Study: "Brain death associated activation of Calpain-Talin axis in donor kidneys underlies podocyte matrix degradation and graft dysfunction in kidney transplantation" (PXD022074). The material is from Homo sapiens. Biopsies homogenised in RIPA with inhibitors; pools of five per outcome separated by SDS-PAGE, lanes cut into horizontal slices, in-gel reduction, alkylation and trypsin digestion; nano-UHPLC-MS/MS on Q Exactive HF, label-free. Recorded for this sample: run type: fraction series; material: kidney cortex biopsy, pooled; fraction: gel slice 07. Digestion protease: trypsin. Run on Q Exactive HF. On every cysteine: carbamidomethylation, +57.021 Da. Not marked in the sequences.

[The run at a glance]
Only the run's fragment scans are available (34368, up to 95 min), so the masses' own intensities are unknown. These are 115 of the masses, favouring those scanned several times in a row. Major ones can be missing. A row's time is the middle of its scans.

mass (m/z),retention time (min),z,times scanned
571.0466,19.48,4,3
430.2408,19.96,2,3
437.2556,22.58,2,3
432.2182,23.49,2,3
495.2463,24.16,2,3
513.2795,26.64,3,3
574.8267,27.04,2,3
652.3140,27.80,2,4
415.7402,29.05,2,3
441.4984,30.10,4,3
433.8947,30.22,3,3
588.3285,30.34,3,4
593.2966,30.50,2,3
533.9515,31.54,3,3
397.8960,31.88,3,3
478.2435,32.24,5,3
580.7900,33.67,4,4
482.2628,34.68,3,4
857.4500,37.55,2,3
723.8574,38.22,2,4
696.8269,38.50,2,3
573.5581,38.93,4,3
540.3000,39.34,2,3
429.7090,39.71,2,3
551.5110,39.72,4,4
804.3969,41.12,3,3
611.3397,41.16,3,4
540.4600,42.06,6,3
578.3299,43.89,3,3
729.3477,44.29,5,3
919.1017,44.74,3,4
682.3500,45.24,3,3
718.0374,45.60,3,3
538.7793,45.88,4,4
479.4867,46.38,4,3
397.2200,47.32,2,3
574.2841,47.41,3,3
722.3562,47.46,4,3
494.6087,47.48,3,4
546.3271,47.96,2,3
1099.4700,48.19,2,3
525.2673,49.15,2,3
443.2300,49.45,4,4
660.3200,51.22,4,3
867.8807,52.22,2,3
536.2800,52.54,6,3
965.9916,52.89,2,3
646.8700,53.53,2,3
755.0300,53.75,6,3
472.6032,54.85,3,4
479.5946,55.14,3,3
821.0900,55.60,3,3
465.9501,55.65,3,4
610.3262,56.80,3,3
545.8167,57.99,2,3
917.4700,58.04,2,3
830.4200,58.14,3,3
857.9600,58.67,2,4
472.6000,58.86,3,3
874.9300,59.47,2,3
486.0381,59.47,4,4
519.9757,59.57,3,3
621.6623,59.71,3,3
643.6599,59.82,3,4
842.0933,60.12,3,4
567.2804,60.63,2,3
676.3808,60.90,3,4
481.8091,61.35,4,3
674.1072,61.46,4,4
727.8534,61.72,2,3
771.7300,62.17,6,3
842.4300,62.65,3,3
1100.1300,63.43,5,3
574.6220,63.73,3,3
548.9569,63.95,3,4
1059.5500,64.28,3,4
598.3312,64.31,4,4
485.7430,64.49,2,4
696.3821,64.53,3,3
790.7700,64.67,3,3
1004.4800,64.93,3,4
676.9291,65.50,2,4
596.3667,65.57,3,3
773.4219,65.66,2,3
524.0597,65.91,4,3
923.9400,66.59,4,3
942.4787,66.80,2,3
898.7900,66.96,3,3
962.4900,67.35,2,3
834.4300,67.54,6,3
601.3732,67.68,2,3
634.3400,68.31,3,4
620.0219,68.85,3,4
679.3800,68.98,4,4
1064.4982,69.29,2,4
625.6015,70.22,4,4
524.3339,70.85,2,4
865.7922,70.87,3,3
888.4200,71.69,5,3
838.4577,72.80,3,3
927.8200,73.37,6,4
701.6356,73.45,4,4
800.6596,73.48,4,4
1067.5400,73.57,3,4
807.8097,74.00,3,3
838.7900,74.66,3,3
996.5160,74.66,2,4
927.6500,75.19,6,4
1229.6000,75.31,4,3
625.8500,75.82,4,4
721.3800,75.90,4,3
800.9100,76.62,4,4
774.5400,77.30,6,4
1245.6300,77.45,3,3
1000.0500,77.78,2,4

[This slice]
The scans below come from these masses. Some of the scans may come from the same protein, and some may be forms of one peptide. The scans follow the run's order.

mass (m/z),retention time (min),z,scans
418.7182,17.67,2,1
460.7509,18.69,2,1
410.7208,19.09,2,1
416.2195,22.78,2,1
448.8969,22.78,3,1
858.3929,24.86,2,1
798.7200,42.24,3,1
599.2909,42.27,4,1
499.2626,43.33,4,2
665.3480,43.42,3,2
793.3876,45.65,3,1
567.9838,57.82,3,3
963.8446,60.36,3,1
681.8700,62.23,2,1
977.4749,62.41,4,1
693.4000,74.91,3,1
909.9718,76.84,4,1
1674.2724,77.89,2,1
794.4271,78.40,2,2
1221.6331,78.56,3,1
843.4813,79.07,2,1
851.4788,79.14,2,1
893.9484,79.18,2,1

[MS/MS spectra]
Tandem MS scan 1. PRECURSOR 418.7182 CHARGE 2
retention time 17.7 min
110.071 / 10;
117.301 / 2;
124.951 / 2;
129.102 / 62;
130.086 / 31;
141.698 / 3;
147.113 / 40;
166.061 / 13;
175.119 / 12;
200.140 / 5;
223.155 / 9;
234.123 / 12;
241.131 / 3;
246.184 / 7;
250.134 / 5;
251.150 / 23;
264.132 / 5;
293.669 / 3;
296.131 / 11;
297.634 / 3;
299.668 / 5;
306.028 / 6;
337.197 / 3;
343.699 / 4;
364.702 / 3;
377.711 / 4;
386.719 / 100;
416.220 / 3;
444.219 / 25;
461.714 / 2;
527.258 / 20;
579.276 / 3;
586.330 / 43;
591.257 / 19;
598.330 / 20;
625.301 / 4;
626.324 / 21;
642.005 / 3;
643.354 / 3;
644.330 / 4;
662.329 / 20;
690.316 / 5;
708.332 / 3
Fragment ions:
| m/z | ion |
|---|---|
| 129.102 | y1-H2O |
| 130.086 | y1-NH3 |
| 147.113 | y1 |
| 241.131 | b2-NH3 |
| 246.184 | y2 |
| 296.131 | b5 2+ |
| 386.719 | precursor-CH4SO 2+ |
| 444.219 | b4 |
| 527.258 | b5-CH4SO |
| 579.276 | y5 |
| 591.257 | b5 |
| 626.324 | b6-CH4SO |
| 662.329 | a6 |
| 690.316 | b6 |
Peptide candidates:
#1 TRGEM(+15.99)VK (0.95)
Protein: 2-oxoglutarate dehydrogenase complex component E1 (OGDH, Q02218)

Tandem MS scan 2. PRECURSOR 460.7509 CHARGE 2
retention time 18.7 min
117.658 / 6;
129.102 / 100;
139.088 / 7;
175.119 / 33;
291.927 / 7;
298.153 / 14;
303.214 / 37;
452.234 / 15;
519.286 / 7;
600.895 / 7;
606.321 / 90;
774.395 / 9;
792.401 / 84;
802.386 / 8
Fragment ions:
| m/z | ion |
|---|---|
| 175.119 | y1 |
| 298.153 | b2-NH3 |
| 303.214 | y2 |
| 452.234 | precursor-NH3 2+ |
| 519.286 | y4 |
| 606.321 | y5 |
| 774.395 | y6-H2O |
| 792.401 | y6 |
Peptide candidates:
#1 KWSSEKR (0.99)
Protein: 2-oxoglutarate dehydrogenase complex component E1 (OGDH, Q02218) (or a close relative)

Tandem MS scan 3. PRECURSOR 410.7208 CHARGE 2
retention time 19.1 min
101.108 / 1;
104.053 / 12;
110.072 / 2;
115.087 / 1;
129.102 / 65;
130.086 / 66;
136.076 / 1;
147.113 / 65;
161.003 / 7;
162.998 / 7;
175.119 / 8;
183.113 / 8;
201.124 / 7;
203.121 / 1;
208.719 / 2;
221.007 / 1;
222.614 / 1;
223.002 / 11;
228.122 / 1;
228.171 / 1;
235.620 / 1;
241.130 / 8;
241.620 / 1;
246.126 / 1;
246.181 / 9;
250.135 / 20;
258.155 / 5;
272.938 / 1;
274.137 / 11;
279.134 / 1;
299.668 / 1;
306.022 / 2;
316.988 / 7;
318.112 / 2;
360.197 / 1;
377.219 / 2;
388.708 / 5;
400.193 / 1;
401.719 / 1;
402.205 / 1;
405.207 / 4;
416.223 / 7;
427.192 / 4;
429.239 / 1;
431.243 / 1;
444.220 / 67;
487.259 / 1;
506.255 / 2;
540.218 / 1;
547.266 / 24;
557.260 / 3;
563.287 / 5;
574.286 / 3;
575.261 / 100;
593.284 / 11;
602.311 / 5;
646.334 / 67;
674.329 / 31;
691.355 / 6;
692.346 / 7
Relative to scan 1, the neutral mass is about 15.99 Da lighter. Shared peaks include scan 1's b4, y1 and y2. Moved by the same mass: that scan's b5 to 575.261, b6 to 674.329, y5 to 563.287.
Fragment ions:
| m/z | ion |
|---|---|
| 101.108 | imm(K) |
| 104.053 | imm(M) |
| 129.102 | y1-H2O |
| 130.086 | y1-NH3 |
| 147.113 | y1 |
| 222.614 | b4 2+ |
| 228.171 | y2-H2O |
| 241.130 | b2-NH3 |
| 246.181 | y2 |
| 258.155 | b2 |
| 318.112 | internal-GEM |
| 360.197 | y6 2+ |
| 377.219 | y3 |
| 401.719 | precursor-H2O 2+ |
| 402.205 | precursor-NH3 2+ |
| 416.223 | a4 |
| 427.192 | b4-NH3 |
| 444.220 | b4 |
| 547.266 | a5 |
| 563.287 | y5 |
| 575.261 | b5 |
| 646.334 | a6 |
| 674.329 | b6 |
Peptide candidates:
#1 TRGEMVK (0.99)
Protein: 2-oxoglutarate dehydrogenase complex component E1 (OGDH, Q02218)

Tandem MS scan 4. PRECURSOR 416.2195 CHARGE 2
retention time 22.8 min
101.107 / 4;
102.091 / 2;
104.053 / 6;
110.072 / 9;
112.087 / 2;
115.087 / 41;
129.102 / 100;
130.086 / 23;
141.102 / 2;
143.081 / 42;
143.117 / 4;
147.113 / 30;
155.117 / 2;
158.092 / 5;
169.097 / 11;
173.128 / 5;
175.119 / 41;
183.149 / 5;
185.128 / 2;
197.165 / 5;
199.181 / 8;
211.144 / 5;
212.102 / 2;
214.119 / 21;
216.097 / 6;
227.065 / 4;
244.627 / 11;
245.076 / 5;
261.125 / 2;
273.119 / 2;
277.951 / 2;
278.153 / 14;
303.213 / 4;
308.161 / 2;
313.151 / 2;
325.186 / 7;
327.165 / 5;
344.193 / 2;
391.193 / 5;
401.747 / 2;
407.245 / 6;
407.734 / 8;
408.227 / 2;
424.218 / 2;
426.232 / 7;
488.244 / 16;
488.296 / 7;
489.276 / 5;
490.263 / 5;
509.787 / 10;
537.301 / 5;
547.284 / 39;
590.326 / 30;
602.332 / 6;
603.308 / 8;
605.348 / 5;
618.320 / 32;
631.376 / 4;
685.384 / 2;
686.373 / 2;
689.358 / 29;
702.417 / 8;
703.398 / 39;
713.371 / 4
Fragment ions:
| m/z | ion |
|---|---|
| 112.087 | imm(R-NH3) |
| 115.087 | a2 |
| 143.081 | b2 |
| 158.092 | y1-NH3 |
| 175.119 | y1 |
| 214.119 | b3 |
| 216.097 | internal-AGS |
| 273.119 | y2-NH3 |
| 490.263 | y4 |
| 547.284 | y5 |
| 618.320 | y6 |
| 689.358 | y7 |
Peptide candidates:
#1 AAAAGSLDR (0.99)
Protein: Inner nuclear membrane protein Man1 (LEMD3, Q9Y2U8)

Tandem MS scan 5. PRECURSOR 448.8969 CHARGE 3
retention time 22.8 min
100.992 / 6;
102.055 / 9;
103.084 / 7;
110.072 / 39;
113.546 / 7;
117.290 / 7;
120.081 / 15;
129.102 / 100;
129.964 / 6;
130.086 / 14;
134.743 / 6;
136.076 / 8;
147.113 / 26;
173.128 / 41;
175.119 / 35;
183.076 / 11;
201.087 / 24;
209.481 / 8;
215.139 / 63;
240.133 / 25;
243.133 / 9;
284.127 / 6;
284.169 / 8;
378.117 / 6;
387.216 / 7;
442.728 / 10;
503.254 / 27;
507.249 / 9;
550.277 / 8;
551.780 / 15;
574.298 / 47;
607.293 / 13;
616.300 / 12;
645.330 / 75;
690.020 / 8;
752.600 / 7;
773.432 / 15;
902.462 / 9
Fragment ions:
| m/z | ion |
|---|---|
| 102.055 | imm(E) |
| 175.119 | y1 |
| 183.076 | internal-EA-H2O |
| 201.087 | internal-EA |
| 215.139 | a2 |
| 243.133 | b2 |
| 387.216 | y7 2+ |
| 442.728 | y8-H2O 2+ |
| 503.254 | y4 |
| 507.249 | y9-H2O 2+ |
| 551.780 | y10 2+ |
| 574.298 | y5 |
| 607.293 | y11-H2O 2+ |
| 616.300 | y11 2+ |
| 645.330 | y6 |
| 773.432 | y7 |
| 902.462 | y8 |
Peptide candidates:
#1 IEAEEKAAAQER (0.99)
Protein: Caldesmon (CALD1, Q05682)

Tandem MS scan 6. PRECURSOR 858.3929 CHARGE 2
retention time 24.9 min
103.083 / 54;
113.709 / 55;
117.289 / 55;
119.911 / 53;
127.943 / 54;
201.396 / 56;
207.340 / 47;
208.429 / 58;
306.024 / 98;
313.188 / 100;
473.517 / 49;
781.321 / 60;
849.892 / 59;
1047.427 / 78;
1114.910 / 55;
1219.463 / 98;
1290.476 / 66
Fragment ions:
| m/z | ion |
|---|---|
| 313.188 | b3 |
| 781.321 | y7 |
| 849.892 | precursor-NH3 2+ |
| 1047.427 | y9 |
| 1219.463 | y11 |
Peptide candidates:
#1 LAQLAGDHECGSSSQR (0.90)
Protein: Inner nuclear membrane protein Man1 (LEMD3, Q9Y2U8)

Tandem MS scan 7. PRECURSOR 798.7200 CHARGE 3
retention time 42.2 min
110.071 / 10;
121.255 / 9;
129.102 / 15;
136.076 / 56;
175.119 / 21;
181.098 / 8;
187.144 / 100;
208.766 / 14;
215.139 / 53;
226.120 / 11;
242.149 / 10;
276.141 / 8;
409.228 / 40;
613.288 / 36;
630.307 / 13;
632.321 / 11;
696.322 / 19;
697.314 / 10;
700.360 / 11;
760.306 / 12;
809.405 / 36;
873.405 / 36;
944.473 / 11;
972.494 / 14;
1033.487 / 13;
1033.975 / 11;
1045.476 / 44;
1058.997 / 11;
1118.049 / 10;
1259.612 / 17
Fragment ions:
| m/z | ion |
|---|---|
| 110.071 | imm(H) |
| 136.076 | imm(Y) |
| 175.119 | y1 |
| 187.144 | a2 |
| 215.139 | b2 |
| 409.228 | y3 |
| 613.288 | y5 |
| 630.307 | b12 2+ |
| 696.322 | y6-CH4SO |
| 809.405 | b15-NH3 2+ |
| 873.405 | y7 |
| 1033.487 | b19-NH3 2+ |
| 1033.975 | y18 2+ |
| 1259.612 | b12 |
Peptide candidates:
#1 TIIDKSSENGVDYVIM(+15.99)GM(+15.99)PHR (0.90)
Protein: 2-oxoglutarate dehydrogenase complex component E1 (OGDH, Q02218)

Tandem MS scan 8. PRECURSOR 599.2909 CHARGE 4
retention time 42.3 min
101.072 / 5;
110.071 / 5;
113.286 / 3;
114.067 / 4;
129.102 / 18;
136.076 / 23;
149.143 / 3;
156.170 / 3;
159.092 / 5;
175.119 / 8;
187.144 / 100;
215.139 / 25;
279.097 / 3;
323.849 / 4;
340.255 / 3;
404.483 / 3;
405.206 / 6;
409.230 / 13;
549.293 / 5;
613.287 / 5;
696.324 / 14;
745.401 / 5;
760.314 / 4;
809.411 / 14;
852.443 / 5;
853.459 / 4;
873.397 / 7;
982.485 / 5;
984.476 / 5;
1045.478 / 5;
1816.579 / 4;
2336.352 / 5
The same neutral mass as scan 7, at another charge and at about the same time. The peaks in common include scan 7's b2, y1, y3, y5 and y7.
Fragment ions:
| m/z | ion |
|---|---|
| 110.071 | imm(H) |
| 136.076 | imm(Y) |
| 175.119 | y1 |
| 187.144 | a2 |
| 215.139 | b2 |
| 279.097 | internal-DY |
| 409.230 | y3 |
| 549.293 | y5-CH4SO |
| 613.287 | y5 |
| 696.324 | y6-CH4SO |
| 745.401 | b7 |
| 760.314 | y6 |
| 809.411 | b15-NH3 2+ |
| 873.397 | y7 |
| 984.476 | b18-H2O 2+ |
Peptide candidates:
#1 TIIDKSSENGVDYVIM(+15.99)GM(+15.99)PHR (0.90)
Protein: 2-oxoglutarate dehydrogenase complex component E1 (OGDH, Q02218)

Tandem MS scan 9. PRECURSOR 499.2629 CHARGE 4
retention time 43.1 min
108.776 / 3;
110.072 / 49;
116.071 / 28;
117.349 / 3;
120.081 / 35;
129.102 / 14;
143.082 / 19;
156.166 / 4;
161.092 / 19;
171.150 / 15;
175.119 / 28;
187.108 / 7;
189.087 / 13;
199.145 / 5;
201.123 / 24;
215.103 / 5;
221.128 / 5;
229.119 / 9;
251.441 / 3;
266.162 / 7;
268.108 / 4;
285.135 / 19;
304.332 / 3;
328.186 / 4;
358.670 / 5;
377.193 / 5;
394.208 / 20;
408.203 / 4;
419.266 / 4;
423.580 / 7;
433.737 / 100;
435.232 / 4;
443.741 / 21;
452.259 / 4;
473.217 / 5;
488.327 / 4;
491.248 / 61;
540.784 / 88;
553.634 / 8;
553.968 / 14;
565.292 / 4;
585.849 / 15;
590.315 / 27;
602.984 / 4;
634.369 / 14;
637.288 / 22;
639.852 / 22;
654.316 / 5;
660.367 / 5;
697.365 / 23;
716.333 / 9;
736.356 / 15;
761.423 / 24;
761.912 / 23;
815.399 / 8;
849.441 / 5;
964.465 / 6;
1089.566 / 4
Fragment ions:
| m/z | ion |
|---|---|
| 110.072 | imm(H) |
| 120.081 | imm(F) |
| 161.092 | a2 |
| 171.150 | internal-VV-CO |
| 175.119 | y1 |
| 187.108 | internal-DV-CO |
| 189.087 | b2 |
| 199.145 | internal-VV |
| 201.123 | internal-DL-CO |
| 215.103 | internal-DV |
| 229.119 | internal-DL |
| 266.162 | internal-HK |
| 285.135 | internal-FH |
| 328.186 | internal-VDL |
| 358.670 | b6 2+ |
| 377.193 | y5 2+ |
| 408.203 | b7 2+ |
| 433.737 | y6 2+ |
| 473.217 | b4 |
| 491.248 | y7 2+ |
| 540.784 | y8 2+ |
| 553.634 | y13 3+ |
| 553.968 | y13 3+ isotope |
| 590.315 | y9 2+ |
| 637.288 | y4-NH3 |
| 639.852 | y10 2+ |
| 654.316 | y4 |
| 697.365 | y11 2+ |
| 716.333 | b6 |
| 736.356 | y5-NH3 |
| 761.423 | y12 2+ |
| 815.399 | b7 |
| 849.441 | y6-NH3 |
| 964.465 | y7-NH3 |
Peptide candidates:
#1 STFHKDVVVDLVCYRR (0.99)
Protein: 2-oxoglutarate dehydrogenase complex component E1 (OGDH, Q02218)

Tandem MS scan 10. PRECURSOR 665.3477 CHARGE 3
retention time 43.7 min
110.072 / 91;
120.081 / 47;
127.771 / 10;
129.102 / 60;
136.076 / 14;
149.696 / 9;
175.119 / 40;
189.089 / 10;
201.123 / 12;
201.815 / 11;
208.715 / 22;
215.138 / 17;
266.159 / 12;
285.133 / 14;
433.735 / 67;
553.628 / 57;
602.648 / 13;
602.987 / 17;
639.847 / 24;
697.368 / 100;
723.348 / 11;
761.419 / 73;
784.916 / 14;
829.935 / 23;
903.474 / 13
Same neutral mass as scan 9, in a different charge state. Recurring here: that scan's b2, y1, y6 2+, y10 2+, y11 2+, y12 2+ and y13 3+.
Fragment ions:
| m/z | ion |
|---|---|
| 110.072 | imm(H) |
| 120.081 | imm(F) |
| 136.076 | imm(Y) |
| 175.119 | y1 |
| 189.089 | b2 |
| 266.159 | internal-HK |
| 285.133 | internal-FH |
| 433.735 | y6 2+ |
| 553.628 | y13 3+ |
| 639.847 | y10 2+ |
| 697.368 | y11 2+ |
| 761.419 | y12 2+ |
| 829.935 | y13 2+ |
| 903.474 | y14 2+ |
Peptide candidates:
#1 STFHKDVVVDLVCYRR (0.90)
Protein: 2-oxoglutarate dehydrogenase complex component E1 (OGDH, Q02218)

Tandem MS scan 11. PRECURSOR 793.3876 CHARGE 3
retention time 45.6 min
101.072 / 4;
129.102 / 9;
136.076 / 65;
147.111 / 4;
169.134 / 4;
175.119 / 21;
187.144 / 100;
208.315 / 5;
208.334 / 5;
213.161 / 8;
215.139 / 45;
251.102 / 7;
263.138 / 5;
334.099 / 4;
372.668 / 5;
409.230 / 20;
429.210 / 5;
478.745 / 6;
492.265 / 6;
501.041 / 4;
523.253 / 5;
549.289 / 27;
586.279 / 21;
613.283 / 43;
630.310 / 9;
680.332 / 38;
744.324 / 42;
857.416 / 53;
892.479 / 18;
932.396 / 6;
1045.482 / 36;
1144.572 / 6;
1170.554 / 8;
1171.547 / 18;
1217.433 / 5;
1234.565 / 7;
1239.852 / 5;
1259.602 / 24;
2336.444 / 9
Relative to scan 8, this peptide measures about 15.99 Da lighter. The peaks in common include scan 8's b2, y1, y3 and y5. Moved by the same mass: that scan's y6 to 744.324, y7 to 857.416.
Fragment ions:
| m/z | ion |
|---|---|
| 136.076 | imm(Y) |
| 175.119 | y1 |
| 187.144 | a2 |
| 213.161 | internal-VI |
| 215.139 | b2 |
| 263.138 | internal-YV |
| 372.668 | y6 2+ |
| 409.230 | y3 |
| 429.210 | y7 2+ |
| 478.745 | y8 2+ |
| 492.265 | y4-CH4SO |
| 523.253 | b10 2+ |
| 549.289 | y5-CH4SO |
| 613.283 | y5 |
| 630.310 | b12 2+ |
| 680.332 | y6-CH4SO |
| 744.324 | y6 |
| 857.416 | y7 |
| 892.479 | y8-CH4SO |
| 1144.572 | b11 |
| 1234.565 | y10 |
| 1259.602 | b12 |
Peptide candidates:
#1 TIIDKSSENGVDYVIMGM(+15.99)PHR (0.98)
Protein: 2-oxoglutarate dehydrogenase complex component E1 (OGDH, Q02218)

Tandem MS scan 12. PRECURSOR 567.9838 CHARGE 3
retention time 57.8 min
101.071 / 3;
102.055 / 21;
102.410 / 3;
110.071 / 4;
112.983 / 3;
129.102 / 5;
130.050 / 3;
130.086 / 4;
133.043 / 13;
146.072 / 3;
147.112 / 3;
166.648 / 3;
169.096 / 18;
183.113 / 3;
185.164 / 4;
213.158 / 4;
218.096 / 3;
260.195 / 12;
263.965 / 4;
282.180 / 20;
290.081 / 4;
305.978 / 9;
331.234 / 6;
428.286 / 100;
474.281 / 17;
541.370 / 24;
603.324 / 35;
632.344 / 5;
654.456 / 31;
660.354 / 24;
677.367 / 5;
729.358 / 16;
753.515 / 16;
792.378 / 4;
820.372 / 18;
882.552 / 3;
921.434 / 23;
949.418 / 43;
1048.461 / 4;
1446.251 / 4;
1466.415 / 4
Fragment ions:
| m/z | ion |
|---|---|
| 102.055 | imm(E) |
| 129.102 | y1-H2O |
| 130.086 | y1-NH3 |
| 133.043 | imm(C(cam)) |
| 147.112 | y1 |
| 169.096 | internal-PA |
| 185.164 | internal-VL-CO |
| 213.158 | internal-VL |
| 260.195 | y2 |
| 282.180 | internal-IPA |
| 290.081 | internal-CE |
| 331.234 | y3 |
| 428.286 | y4 |
| 474.281 | b4 |
| 541.370 | y5 |
| 603.324 | b5 |
| 654.456 | y6 |
| 660.354 | b6 |
| 753.515 | y7 |
| 792.378 | a7 |
| 820.372 | b7 |
| 882.552 | y8 |
| 949.418 | b8 |
Peptide candidates:
#1 RFGLEGCEVLIPALK (0.99)
Protein: 2-oxoglutarate dehydrogenase complex component E1 (OGDH, Q02218)

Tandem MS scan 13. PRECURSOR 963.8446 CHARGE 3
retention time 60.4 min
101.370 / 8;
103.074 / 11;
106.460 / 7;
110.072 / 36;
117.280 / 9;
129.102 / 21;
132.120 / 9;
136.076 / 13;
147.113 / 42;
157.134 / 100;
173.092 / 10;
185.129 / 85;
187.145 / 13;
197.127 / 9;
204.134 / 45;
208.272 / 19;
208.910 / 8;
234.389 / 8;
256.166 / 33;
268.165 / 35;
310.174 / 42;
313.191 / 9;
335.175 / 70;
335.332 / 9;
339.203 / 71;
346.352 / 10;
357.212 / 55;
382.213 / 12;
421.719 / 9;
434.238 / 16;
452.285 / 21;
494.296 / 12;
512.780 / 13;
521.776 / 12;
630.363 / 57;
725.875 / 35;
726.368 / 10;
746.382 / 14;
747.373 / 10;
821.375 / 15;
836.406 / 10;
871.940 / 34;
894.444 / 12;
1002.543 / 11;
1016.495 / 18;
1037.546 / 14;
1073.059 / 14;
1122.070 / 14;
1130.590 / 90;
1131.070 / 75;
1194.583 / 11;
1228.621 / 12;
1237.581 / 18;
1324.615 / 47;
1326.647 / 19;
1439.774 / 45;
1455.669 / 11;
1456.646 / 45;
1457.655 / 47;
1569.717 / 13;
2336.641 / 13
Fragment ions:
| m/z | ion |
|---|---|
| 110.072 | imm(H) |
| 129.102 | y1-H2O |
| 147.113 | y1 |
| 204.134 | y2 |
| 335.175 | y3 |
| 421.719 | b7 2+ |
| 434.238 | y4 |
| 512.780 | b9-H2O 2+ |
| 521.776 | b9 2+ |
| 630.363 | y6 |
| 725.875 | y14 2+ |
| 1016.495 | y10 |
| 1037.546 | b19 2+ |
| 1073.059 | b20 2+ |
| 1122.070 | b21-NH3 2+ |
| 1130.590 | b21 2+ |
| 1228.621 | b23 2+ |
| 1439.774 | b13 |
Peptide candidates:
#1 (+42.01)-VTDRNITLSLVANPSHLEAADPVVMGK (0.30)
#2 anything else (0.70)
Protein: 2-oxoglutarate dehydrogenase complex component E1 (OGDH, Q02218), if the peptide is right

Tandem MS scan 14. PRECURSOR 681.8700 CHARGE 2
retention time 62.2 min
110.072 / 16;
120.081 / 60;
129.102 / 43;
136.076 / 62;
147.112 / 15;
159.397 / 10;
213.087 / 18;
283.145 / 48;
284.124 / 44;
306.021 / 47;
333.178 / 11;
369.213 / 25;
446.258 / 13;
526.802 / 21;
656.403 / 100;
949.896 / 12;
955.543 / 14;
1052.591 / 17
Fragment ions:
| m/z | ion |
|---|---|
| 120.081 | imm(F) |
| 129.102 | y1-H2O |
| 136.076 | imm(Y) |
| 147.112 | y1 |
| 213.087 | internal-PD |
| 283.145 | a2 |
| 284.124 | internal-PDA |
| 333.178 | y3 |
| 446.258 | y4 |
| 526.802 | y10 2+ |
| 656.403 | y6 |
| 955.543 | y9 |
| 1052.591 | y10 |
Peptide candidates:
#1 YFPDAIPLIGEK (0.99)
Protein: Kynurenine 3-monooxygenase (KMO, O15229)

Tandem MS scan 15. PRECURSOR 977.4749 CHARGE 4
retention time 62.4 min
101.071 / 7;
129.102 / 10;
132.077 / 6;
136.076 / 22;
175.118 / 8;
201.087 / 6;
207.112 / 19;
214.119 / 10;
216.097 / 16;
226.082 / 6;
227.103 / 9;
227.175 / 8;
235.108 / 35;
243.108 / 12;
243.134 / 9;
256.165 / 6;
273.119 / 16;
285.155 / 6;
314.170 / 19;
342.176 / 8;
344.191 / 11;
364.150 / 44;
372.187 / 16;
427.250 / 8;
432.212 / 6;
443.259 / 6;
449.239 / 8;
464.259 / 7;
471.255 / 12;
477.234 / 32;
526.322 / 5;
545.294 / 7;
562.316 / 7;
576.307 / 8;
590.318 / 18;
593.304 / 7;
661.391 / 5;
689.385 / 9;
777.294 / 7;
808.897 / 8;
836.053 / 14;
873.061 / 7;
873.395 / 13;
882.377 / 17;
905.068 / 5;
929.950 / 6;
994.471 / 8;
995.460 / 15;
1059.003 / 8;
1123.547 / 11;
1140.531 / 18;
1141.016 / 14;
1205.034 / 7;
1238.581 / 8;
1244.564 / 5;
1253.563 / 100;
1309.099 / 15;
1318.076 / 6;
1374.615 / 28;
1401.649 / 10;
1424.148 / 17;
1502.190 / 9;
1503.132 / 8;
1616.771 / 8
Fragment ions:
| m/z | ion |
|---|---|
| 101.071 | imm(Q) |
| 136.076 | imm(Y) |
| 175.118 | y1 |
| 201.087 | internal-AE |
| 207.112 | a2 |
| 214.119 | internal-VN |
| 216.097 | internal-SQ |
| 227.103 | internal-PE |
| 227.175 | internal-LL |
| 235.108 | b2 |
| 243.108 | internal-NQ |
| 243.134 | internal-EL |
| 256.165 | internal-GVV |
| 273.119 | internal-SQG |
| 285.155 | internal-QGV |
| 314.170 | internal-AEL |
| 342.176 | internal-VNQ |
| 364.150 | b3 |
| 372.187 | internal-VSQG |
| 449.239 | a4 |
| 464.259 | y4 |
| 477.234 | b4 |
| 590.318 | b5 |
| 593.304 | y5 |
| 661.391 | a6 |
| 689.385 | b6 |
| 777.294 | internal-PEYEEE |
| 808.897 | y13 2+ |
| 836.053 | y20 3+ |
| 882.377 | y7 |
| 929.950 | y15 2+ |
| 994.471 | y16 2+ |
| 995.460 | y8 |
| 1059.003 | y17 2+ |
| 1123.547 | y9 |
| 1140.531 | y18 2+ |
| 1205.034 | y19 2+ |
| 1238.581 | y10 |
| 1244.564 | y20-H2O 2+ |
| 1253.563 | y20 2+ |
| 1309.099 | y21-NH3 2+ |
| 1374.615 | y22 2+ |
| 1401.649 | y11 |
| 1424.148 | y23 2+ |
| 1502.190 | y25 2+ |
| 1616.771 | y13 |
Peptide candidates:
#1 YAELLVSQGVVNQPEYEEEISKYDKICEEAFAR (0.99)
Protein: 2-oxoglutarate dehydrogenase complex component E1 (OGDH, Q02218)

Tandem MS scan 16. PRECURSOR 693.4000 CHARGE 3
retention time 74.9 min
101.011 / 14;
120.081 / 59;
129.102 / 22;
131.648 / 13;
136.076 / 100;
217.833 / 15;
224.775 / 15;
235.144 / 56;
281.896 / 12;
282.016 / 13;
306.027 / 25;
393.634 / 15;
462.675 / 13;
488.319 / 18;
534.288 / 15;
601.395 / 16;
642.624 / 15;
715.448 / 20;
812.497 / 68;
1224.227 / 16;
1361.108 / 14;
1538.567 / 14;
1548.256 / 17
Fragment ions: no ion series assigned
Peptide candidates: unidentified

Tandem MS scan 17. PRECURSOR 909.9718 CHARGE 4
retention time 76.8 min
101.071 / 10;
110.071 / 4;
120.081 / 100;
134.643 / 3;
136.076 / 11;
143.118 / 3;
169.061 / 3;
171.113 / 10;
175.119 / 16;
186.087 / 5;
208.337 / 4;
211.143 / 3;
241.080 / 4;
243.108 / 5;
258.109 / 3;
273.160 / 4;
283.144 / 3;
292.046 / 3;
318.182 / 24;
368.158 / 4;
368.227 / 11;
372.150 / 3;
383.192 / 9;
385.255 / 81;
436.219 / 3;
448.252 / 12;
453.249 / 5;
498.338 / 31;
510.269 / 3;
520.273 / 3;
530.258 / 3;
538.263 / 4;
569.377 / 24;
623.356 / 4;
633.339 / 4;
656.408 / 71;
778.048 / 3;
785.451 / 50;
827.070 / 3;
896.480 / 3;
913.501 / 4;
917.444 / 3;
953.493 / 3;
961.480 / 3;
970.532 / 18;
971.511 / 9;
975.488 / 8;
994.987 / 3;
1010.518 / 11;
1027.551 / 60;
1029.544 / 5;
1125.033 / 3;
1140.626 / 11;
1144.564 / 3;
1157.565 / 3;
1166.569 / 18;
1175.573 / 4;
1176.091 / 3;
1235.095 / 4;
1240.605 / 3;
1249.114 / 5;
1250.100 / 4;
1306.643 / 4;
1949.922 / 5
Fragment ions:
| m/z | ion |
|---|---|
| 101.071 | imm(Q) |
| 110.071 | imm(H) |
| 120.081 | imm(F) |
| 136.076 | imm(Y) |
| 143.118 | a2 |
| 171.113 | b2 |
| 175.119 | y1 |
| 186.087 | internal-GQ |
| 211.143 | internal-LP |
| 243.108 | internal-GGQ |
| 258.109 | internal-QE |
| 318.182 | b3 |
| 368.158 | internal-GFY |
| 368.227 | y3-NH3 |
| 372.150 | internal-GGQE |
| 385.255 | y3 |
| 448.252 | y8-H2O 2+ |
| 498.338 | y4 |
| 510.269 | a5 |
| 538.263 | b5 |
| 569.377 | y5 |
| 633.339 | b6-H2O |
| 656.408 | y6 |
| 785.451 | y7 |
| 896.480 | y8-NH3 |
| 913.501 | y8 |
| 953.493 | y9-NH3 |
| 970.532 | y9 |
| 975.488 | b17 2+ |
| 1010.518 | y10-NH3 |
| 1027.551 | y10 |
| 1140.626 | y11 |
| 1166.569 | b21-H2O 2+ |
| 1175.573 | b21 2+ |
| 1240.605 | b22-NH3 2+ |
| 1249.114 | b22 2+ |
Peptide candidates:
#1 LGFYGLDESDLDKVFHLPTTTFIGGQESALPLR (0.90)
Protein: 2-oxoglutarate dehydrogenase complex component E1 (OGDH, Q02218)

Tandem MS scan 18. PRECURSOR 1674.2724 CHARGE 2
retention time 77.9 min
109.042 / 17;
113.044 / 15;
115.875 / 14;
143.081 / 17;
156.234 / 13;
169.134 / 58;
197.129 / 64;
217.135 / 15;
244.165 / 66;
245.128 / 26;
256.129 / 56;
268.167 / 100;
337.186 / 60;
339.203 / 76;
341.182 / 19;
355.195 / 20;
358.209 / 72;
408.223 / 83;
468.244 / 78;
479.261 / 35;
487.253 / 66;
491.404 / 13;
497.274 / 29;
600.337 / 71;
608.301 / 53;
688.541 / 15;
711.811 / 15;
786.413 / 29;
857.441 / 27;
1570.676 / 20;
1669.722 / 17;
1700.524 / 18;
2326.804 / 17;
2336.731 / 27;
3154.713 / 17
Fragment ions:
| m/z | ion |
|---|---|
| 143.081 | internal-AA |
| 169.134 | internal-PV-CO |
| 197.129 | internal-PV |
| 217.135 | internal-PF-CO |
| 244.165 | y2 |
| 245.128 | internal-PF |
| 256.129 | b3 |
| 268.167 | internal-APV |
| 337.186 | b4-H2O |
| 339.203 | internal-APVA |
| 341.182 | y3-NH3 |
| 355.195 | b4 |
| 358.209 | y3 |
| 408.223 | b5-H2O |
| 468.244 | internal-PVAAE |
| 479.261 | b6-H2O |
| 487.253 | y4 |
| 497.274 | b6 |
| 600.337 | y5 |
| 608.301 | b7-H2O |
| 786.413 | y6 |
| 857.441 | y7 |
Peptide candidates:
#1 SAPVAAEPFLSGTSSNYVEEMYCAWLENPK (0.90)
Protein: 2-oxoglutarate dehydrogenase complex component E1 (OGDH, Q02218)

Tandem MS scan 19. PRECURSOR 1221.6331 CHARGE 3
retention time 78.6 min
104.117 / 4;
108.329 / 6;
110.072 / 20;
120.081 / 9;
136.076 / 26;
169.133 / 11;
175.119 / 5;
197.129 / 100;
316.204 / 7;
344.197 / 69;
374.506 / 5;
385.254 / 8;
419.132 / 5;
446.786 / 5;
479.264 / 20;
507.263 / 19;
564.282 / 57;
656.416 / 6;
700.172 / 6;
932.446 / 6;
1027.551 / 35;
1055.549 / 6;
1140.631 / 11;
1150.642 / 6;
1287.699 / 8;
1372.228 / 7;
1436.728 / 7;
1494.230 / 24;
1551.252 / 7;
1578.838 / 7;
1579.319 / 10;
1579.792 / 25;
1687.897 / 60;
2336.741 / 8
Fragment ions:
| m/z | ion |
|---|---|
| 110.072 | imm(H) |
| 120.081 | imm(F) |
| 136.076 | imm(Y) |
| 169.133 | a2 |
| 175.119 | y1 |
| 197.129 | b2 |
| 316.204 | a3 |
| 344.197 | b3 |
| 385.254 | y3 |
| 479.264 | a4 |
| 507.263 | b4 |
| 564.282 | b5 |
| 656.416 | y6 |
| 1027.551 | y10 |
| 1140.631 | y11 |
| 1287.699 | y12 |
| 1578.838 | y29 2+ |
| 1687.897 | y16 |
Peptide candidates:
#1 (+26.02)-LGFYGLDESDLDKVFHLPTTTFIGGQESALPLR (0.40)
#2 anything else (0.60)
Protein: 2-oxoglutarate dehydrogenase complex component E1 (OGDH, Q02218), if the peptide is right

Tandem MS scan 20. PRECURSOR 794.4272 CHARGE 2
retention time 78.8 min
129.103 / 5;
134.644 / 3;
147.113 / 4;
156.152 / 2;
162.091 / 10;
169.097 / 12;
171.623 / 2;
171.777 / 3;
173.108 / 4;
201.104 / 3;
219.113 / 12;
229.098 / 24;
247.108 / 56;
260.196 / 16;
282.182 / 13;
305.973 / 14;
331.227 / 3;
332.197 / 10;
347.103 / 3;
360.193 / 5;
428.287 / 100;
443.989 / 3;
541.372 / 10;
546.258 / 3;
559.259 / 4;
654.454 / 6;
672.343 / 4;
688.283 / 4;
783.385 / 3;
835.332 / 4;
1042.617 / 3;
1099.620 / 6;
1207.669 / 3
Relative to scan 12, this peptide measures about 114.09 Da lighter. Recurring here: scan 12's y1, y2, y4, y5 and y6. Shifted by that mass: scan 12's b4 to 360.193 (b3 here), b6 to 546.258 (b5 here), b8 to 835.332 (b7 here).
Fragment ions:
| m/z | ion |
|---|---|
| 129.103 | y1-H2O |
| 147.113 | y1 |
| 162.091 | a1 |
| 169.097 | internal-PA |
| 219.113 | a2 |
| 229.098 | b2-H2O |
| 247.108 | b2 |
| 260.196 | y2 |
| 282.182 | internal-IPA |
| 332.197 | a3 |
| 347.103 | internal-EGC |
| 360.193 | b3 |
| 428.287 | y4 |
| 541.372 | y5 |
| 546.258 | b5 |
| 654.454 | y6 |
| 688.283 | b6-H2O |
| 835.332 | b7 |
| 1099.620 | y10 |
Peptide candidates:
#1 (+42.01)-FGLEGCEVLIPALK (0.90)
Protein: 2-oxoglutarate dehydrogenase complex component E1 (OGDH, Q02218)

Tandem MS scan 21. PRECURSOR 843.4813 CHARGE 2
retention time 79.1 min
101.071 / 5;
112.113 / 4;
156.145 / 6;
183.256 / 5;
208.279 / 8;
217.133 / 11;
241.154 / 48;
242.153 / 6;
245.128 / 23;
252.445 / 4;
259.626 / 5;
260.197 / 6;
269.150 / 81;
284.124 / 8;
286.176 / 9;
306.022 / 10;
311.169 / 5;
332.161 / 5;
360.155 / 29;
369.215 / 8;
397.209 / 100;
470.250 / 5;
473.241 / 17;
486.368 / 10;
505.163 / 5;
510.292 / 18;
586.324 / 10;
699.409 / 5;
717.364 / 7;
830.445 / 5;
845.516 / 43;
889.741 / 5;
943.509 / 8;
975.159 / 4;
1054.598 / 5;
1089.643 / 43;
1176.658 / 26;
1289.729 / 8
Fragment ions:
| m/z | ion |
|---|---|
| 101.071 | imm(Q) |
| 112.113 | a1 |
| 217.133 | internal-PF-CO |
| 241.154 | a2 |
| 245.128 | internal-PF |
| 260.197 | y2 |
| 269.150 | b2 |
| 332.161 | internal-SPF |
| 360.155 | internal-PFD |
| 369.215 | a3 |
| 397.209 | b3 |
| 473.241 | internal-PFDL |
| 486.368 | y4 |
| 510.292 | b4 |
| 586.324 | internal-PFDLL |
| 699.409 | internal-PFDLLL |
| 717.364 | internal-PFPFDL |
| 845.516 | y7 |
| 1089.643 | y9 |
| 1176.658 | y10 |
| 1289.729 | y11 |
Peptide candidates:
#1 (+26.02)-IEQLSPFPFDLLLK (0.85)
#2 anything else (0.15)
Protein: 2-oxoglutarate dehydrogenase complex component E1 (OGDH, Q02218)

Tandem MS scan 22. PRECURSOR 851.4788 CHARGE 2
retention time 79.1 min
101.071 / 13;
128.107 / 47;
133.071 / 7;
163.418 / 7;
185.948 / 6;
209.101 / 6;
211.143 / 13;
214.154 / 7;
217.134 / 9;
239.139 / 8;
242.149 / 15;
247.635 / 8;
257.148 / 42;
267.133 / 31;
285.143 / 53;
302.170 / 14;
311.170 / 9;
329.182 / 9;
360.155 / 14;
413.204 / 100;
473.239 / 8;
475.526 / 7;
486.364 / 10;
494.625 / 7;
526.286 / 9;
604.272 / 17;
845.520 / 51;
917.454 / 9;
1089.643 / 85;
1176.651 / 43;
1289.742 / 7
Fragment ions:
| m/z | ion |
|---|---|
| 101.071 | imm(Q) |
| 128.107 | a1 |
| 214.154 | internal-QL-CO |
| 242.149 | internal-QL |
| 257.148 | a2 |
| 267.133 | b2-H2O |
| 285.143 | b2 |
| 311.170 | internal-QLS-H2O |
| 329.182 | internal-QLS |
| 360.155 | internal-PFD |
| 413.204 | b3 |
| 473.239 | internal-PFDL |
| 486.364 | y4 |
| 526.286 | b4 |
| 604.272 | internal-PFPFD |
| 845.520 | y7 |
| 1089.643 | y9 |
| 1176.651 | y10 |
| 1289.742 | y11 |
Peptide candidates:
#1 (+42.01)-IEQLSPFPFDLLLK (0.35)
#2 anything else (0.65)
Protein: 2-oxoglutarate dehydrogenase complex component E1 (OGDH, Q02218), if the peptide is right

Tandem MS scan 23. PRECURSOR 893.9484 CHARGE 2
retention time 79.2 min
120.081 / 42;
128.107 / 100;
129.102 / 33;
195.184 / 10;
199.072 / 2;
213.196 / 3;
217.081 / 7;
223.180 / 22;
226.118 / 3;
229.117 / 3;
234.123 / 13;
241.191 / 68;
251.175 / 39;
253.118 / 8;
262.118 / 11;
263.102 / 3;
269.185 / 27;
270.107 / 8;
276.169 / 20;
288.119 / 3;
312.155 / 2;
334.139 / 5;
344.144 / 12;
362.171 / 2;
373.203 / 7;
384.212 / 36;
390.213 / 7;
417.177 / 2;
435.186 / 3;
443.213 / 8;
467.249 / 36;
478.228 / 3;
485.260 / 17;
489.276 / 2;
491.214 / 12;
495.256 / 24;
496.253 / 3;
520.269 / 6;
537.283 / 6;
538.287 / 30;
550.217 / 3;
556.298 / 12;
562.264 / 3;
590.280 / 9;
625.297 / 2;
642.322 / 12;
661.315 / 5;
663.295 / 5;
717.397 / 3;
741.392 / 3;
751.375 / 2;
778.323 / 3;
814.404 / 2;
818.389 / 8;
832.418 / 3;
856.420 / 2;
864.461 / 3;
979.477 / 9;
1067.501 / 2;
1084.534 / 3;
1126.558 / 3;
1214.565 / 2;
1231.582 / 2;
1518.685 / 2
Fragment ions:
| m/z | ion |
|---|---|
| 120.081 | imm(F) |
| 128.107 | a1 |
| 199.072 | internal-DT-H2O |
| 217.081 | internal-DT |
| 229.117 | internal-LD |
| 234.123 | internal-NF-CO |
| 241.191 | a2 |
| 251.175 | b2-H2O |
| 253.118 | y2 |
| 262.118 | internal-NF |
| 263.102 | internal-FD |
| 269.185 | b2 |
| 270.107 | internal-DTA-H2O |
| 276.169 | internal-FK |
| 288.119 | internal-DTA |
| 334.139 | internal-AFD |
| 344.144 | internal-DLD |
| 362.171 | internal-DVF |
| 384.212 | b3 |
| 390.213 | internal-FKN |
| 435.186 | internal-DTAF |
| 443.213 | internal-DLDV |
| 467.249 | b4-H2O |
| 478.228 | y4-NH3 |
| 485.260 | b4 |
| 491.214 | internal-FDLD |
| 495.256 | y4 |
| 537.283 | internal-FKNF |
| 538.287 | b5-H2O |
| 556.298 | b5 |
| 625.297 | y5-NH3 |
| 642.322 | y5 |
| 741.392 | y6 |
| 818.389 | b7 |
| 832.418 | b14-H2O 2+ |
| 856.420 | y7 |
| 1067.501 | y9-NH3 |
| 1084.534 | y9 |
| 1214.565 | y10-NH3 |
Peptide candidates:
#1 (+42.01)-LLDTAFDLDVFKNFS (0.90)
Protein: 2-oxoglutarate dehydrogenase complex component E1 (OGDH, Q02218)

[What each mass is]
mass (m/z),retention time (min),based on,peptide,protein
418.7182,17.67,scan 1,TRGEM(+15.99)VK,OGDH
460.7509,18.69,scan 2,KWSSEKR,OGDH (or a close relative)
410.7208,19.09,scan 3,TRGEMVK,OGDH
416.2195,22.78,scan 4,AAAAGSLDR,LEMD3
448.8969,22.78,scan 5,IEAEEKAAAQER,CALD1
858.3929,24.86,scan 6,LAQLAGDHECGSSSQR,LEMD3
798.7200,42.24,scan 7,TIIDKSSENGVDYVIM(+15.99)GM(+15.99)PHR,OGDH
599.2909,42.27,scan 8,TIIDKSSENGVDYVIM(+15.99)GM(+15.99)PHR,OGDH
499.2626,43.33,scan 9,STFHKDVVVDLVCYRR,OGDH
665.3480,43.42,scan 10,STFHKDVVVDLVCYRR,OGDH
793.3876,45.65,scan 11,TIIDKSSENGVDYVIMGM(+15.99)PHR,OGDH
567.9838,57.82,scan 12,RFGLEGCEVLIPALK,OGDH
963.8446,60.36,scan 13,(+42.01)-VTDRNITLSLVANPSHLEAADPVVMGK (only a guess),"OGDH, if the peptide is right"
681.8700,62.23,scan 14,YFPDAIPLIGEK,KMO
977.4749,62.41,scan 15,YAELLVSQGVVNQPEYEEEISKYDKICEEAFAR,OGDH
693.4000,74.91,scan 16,unlabelled,-
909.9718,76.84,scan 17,LGFYGLDESDLDKVFHLPTTTFIGGQESALPLR,OGDH
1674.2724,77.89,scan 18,SAPVAAEPFLSGTSSNYVEEMYCAWLENPK,OGDH
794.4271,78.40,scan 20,(+42.01)-FGLEGCEVLIPALK,OGDH
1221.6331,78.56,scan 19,(+26.02)-LGFYGLDESDLDKVFHLPTTTFIGGQESALPLR (only a guess),"OGDH, if the peptide is right"
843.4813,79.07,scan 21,(+26.02)-IEQLSPFPFDLLLK,OGDH
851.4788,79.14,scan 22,(+42.01)-IEQLSPFPFDLLLK (only a guess),"OGDH, if the peptide is right"
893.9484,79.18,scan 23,(+42.01)-LLDTAFDLDVFKNFS,OGDH

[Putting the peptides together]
- Scans 1, 2, 3, 7, 8, 9, 10, 11, 12, 15, 17, 18, 20, 21 and 23: 11 peptides of 2-oxoglutarate dehydrogenase complex component E1 (OGDH, Q02218). These scans cover residues 41-70, 172-204, 271-312, 495-510, 540-572, 641-647, 930-943 and 1009-1023 of its 1023 residues. 1 of the peptides could also come from a close relative. Scans 13, 19 and 22 may belong here too.
- Scans 4 and 6: 2 peptides of Inner nuclear membrane protein Man1 (LEMD3, Q9Y2U8). These scans cover residues 322-330 and 538-553 of its 911 residues.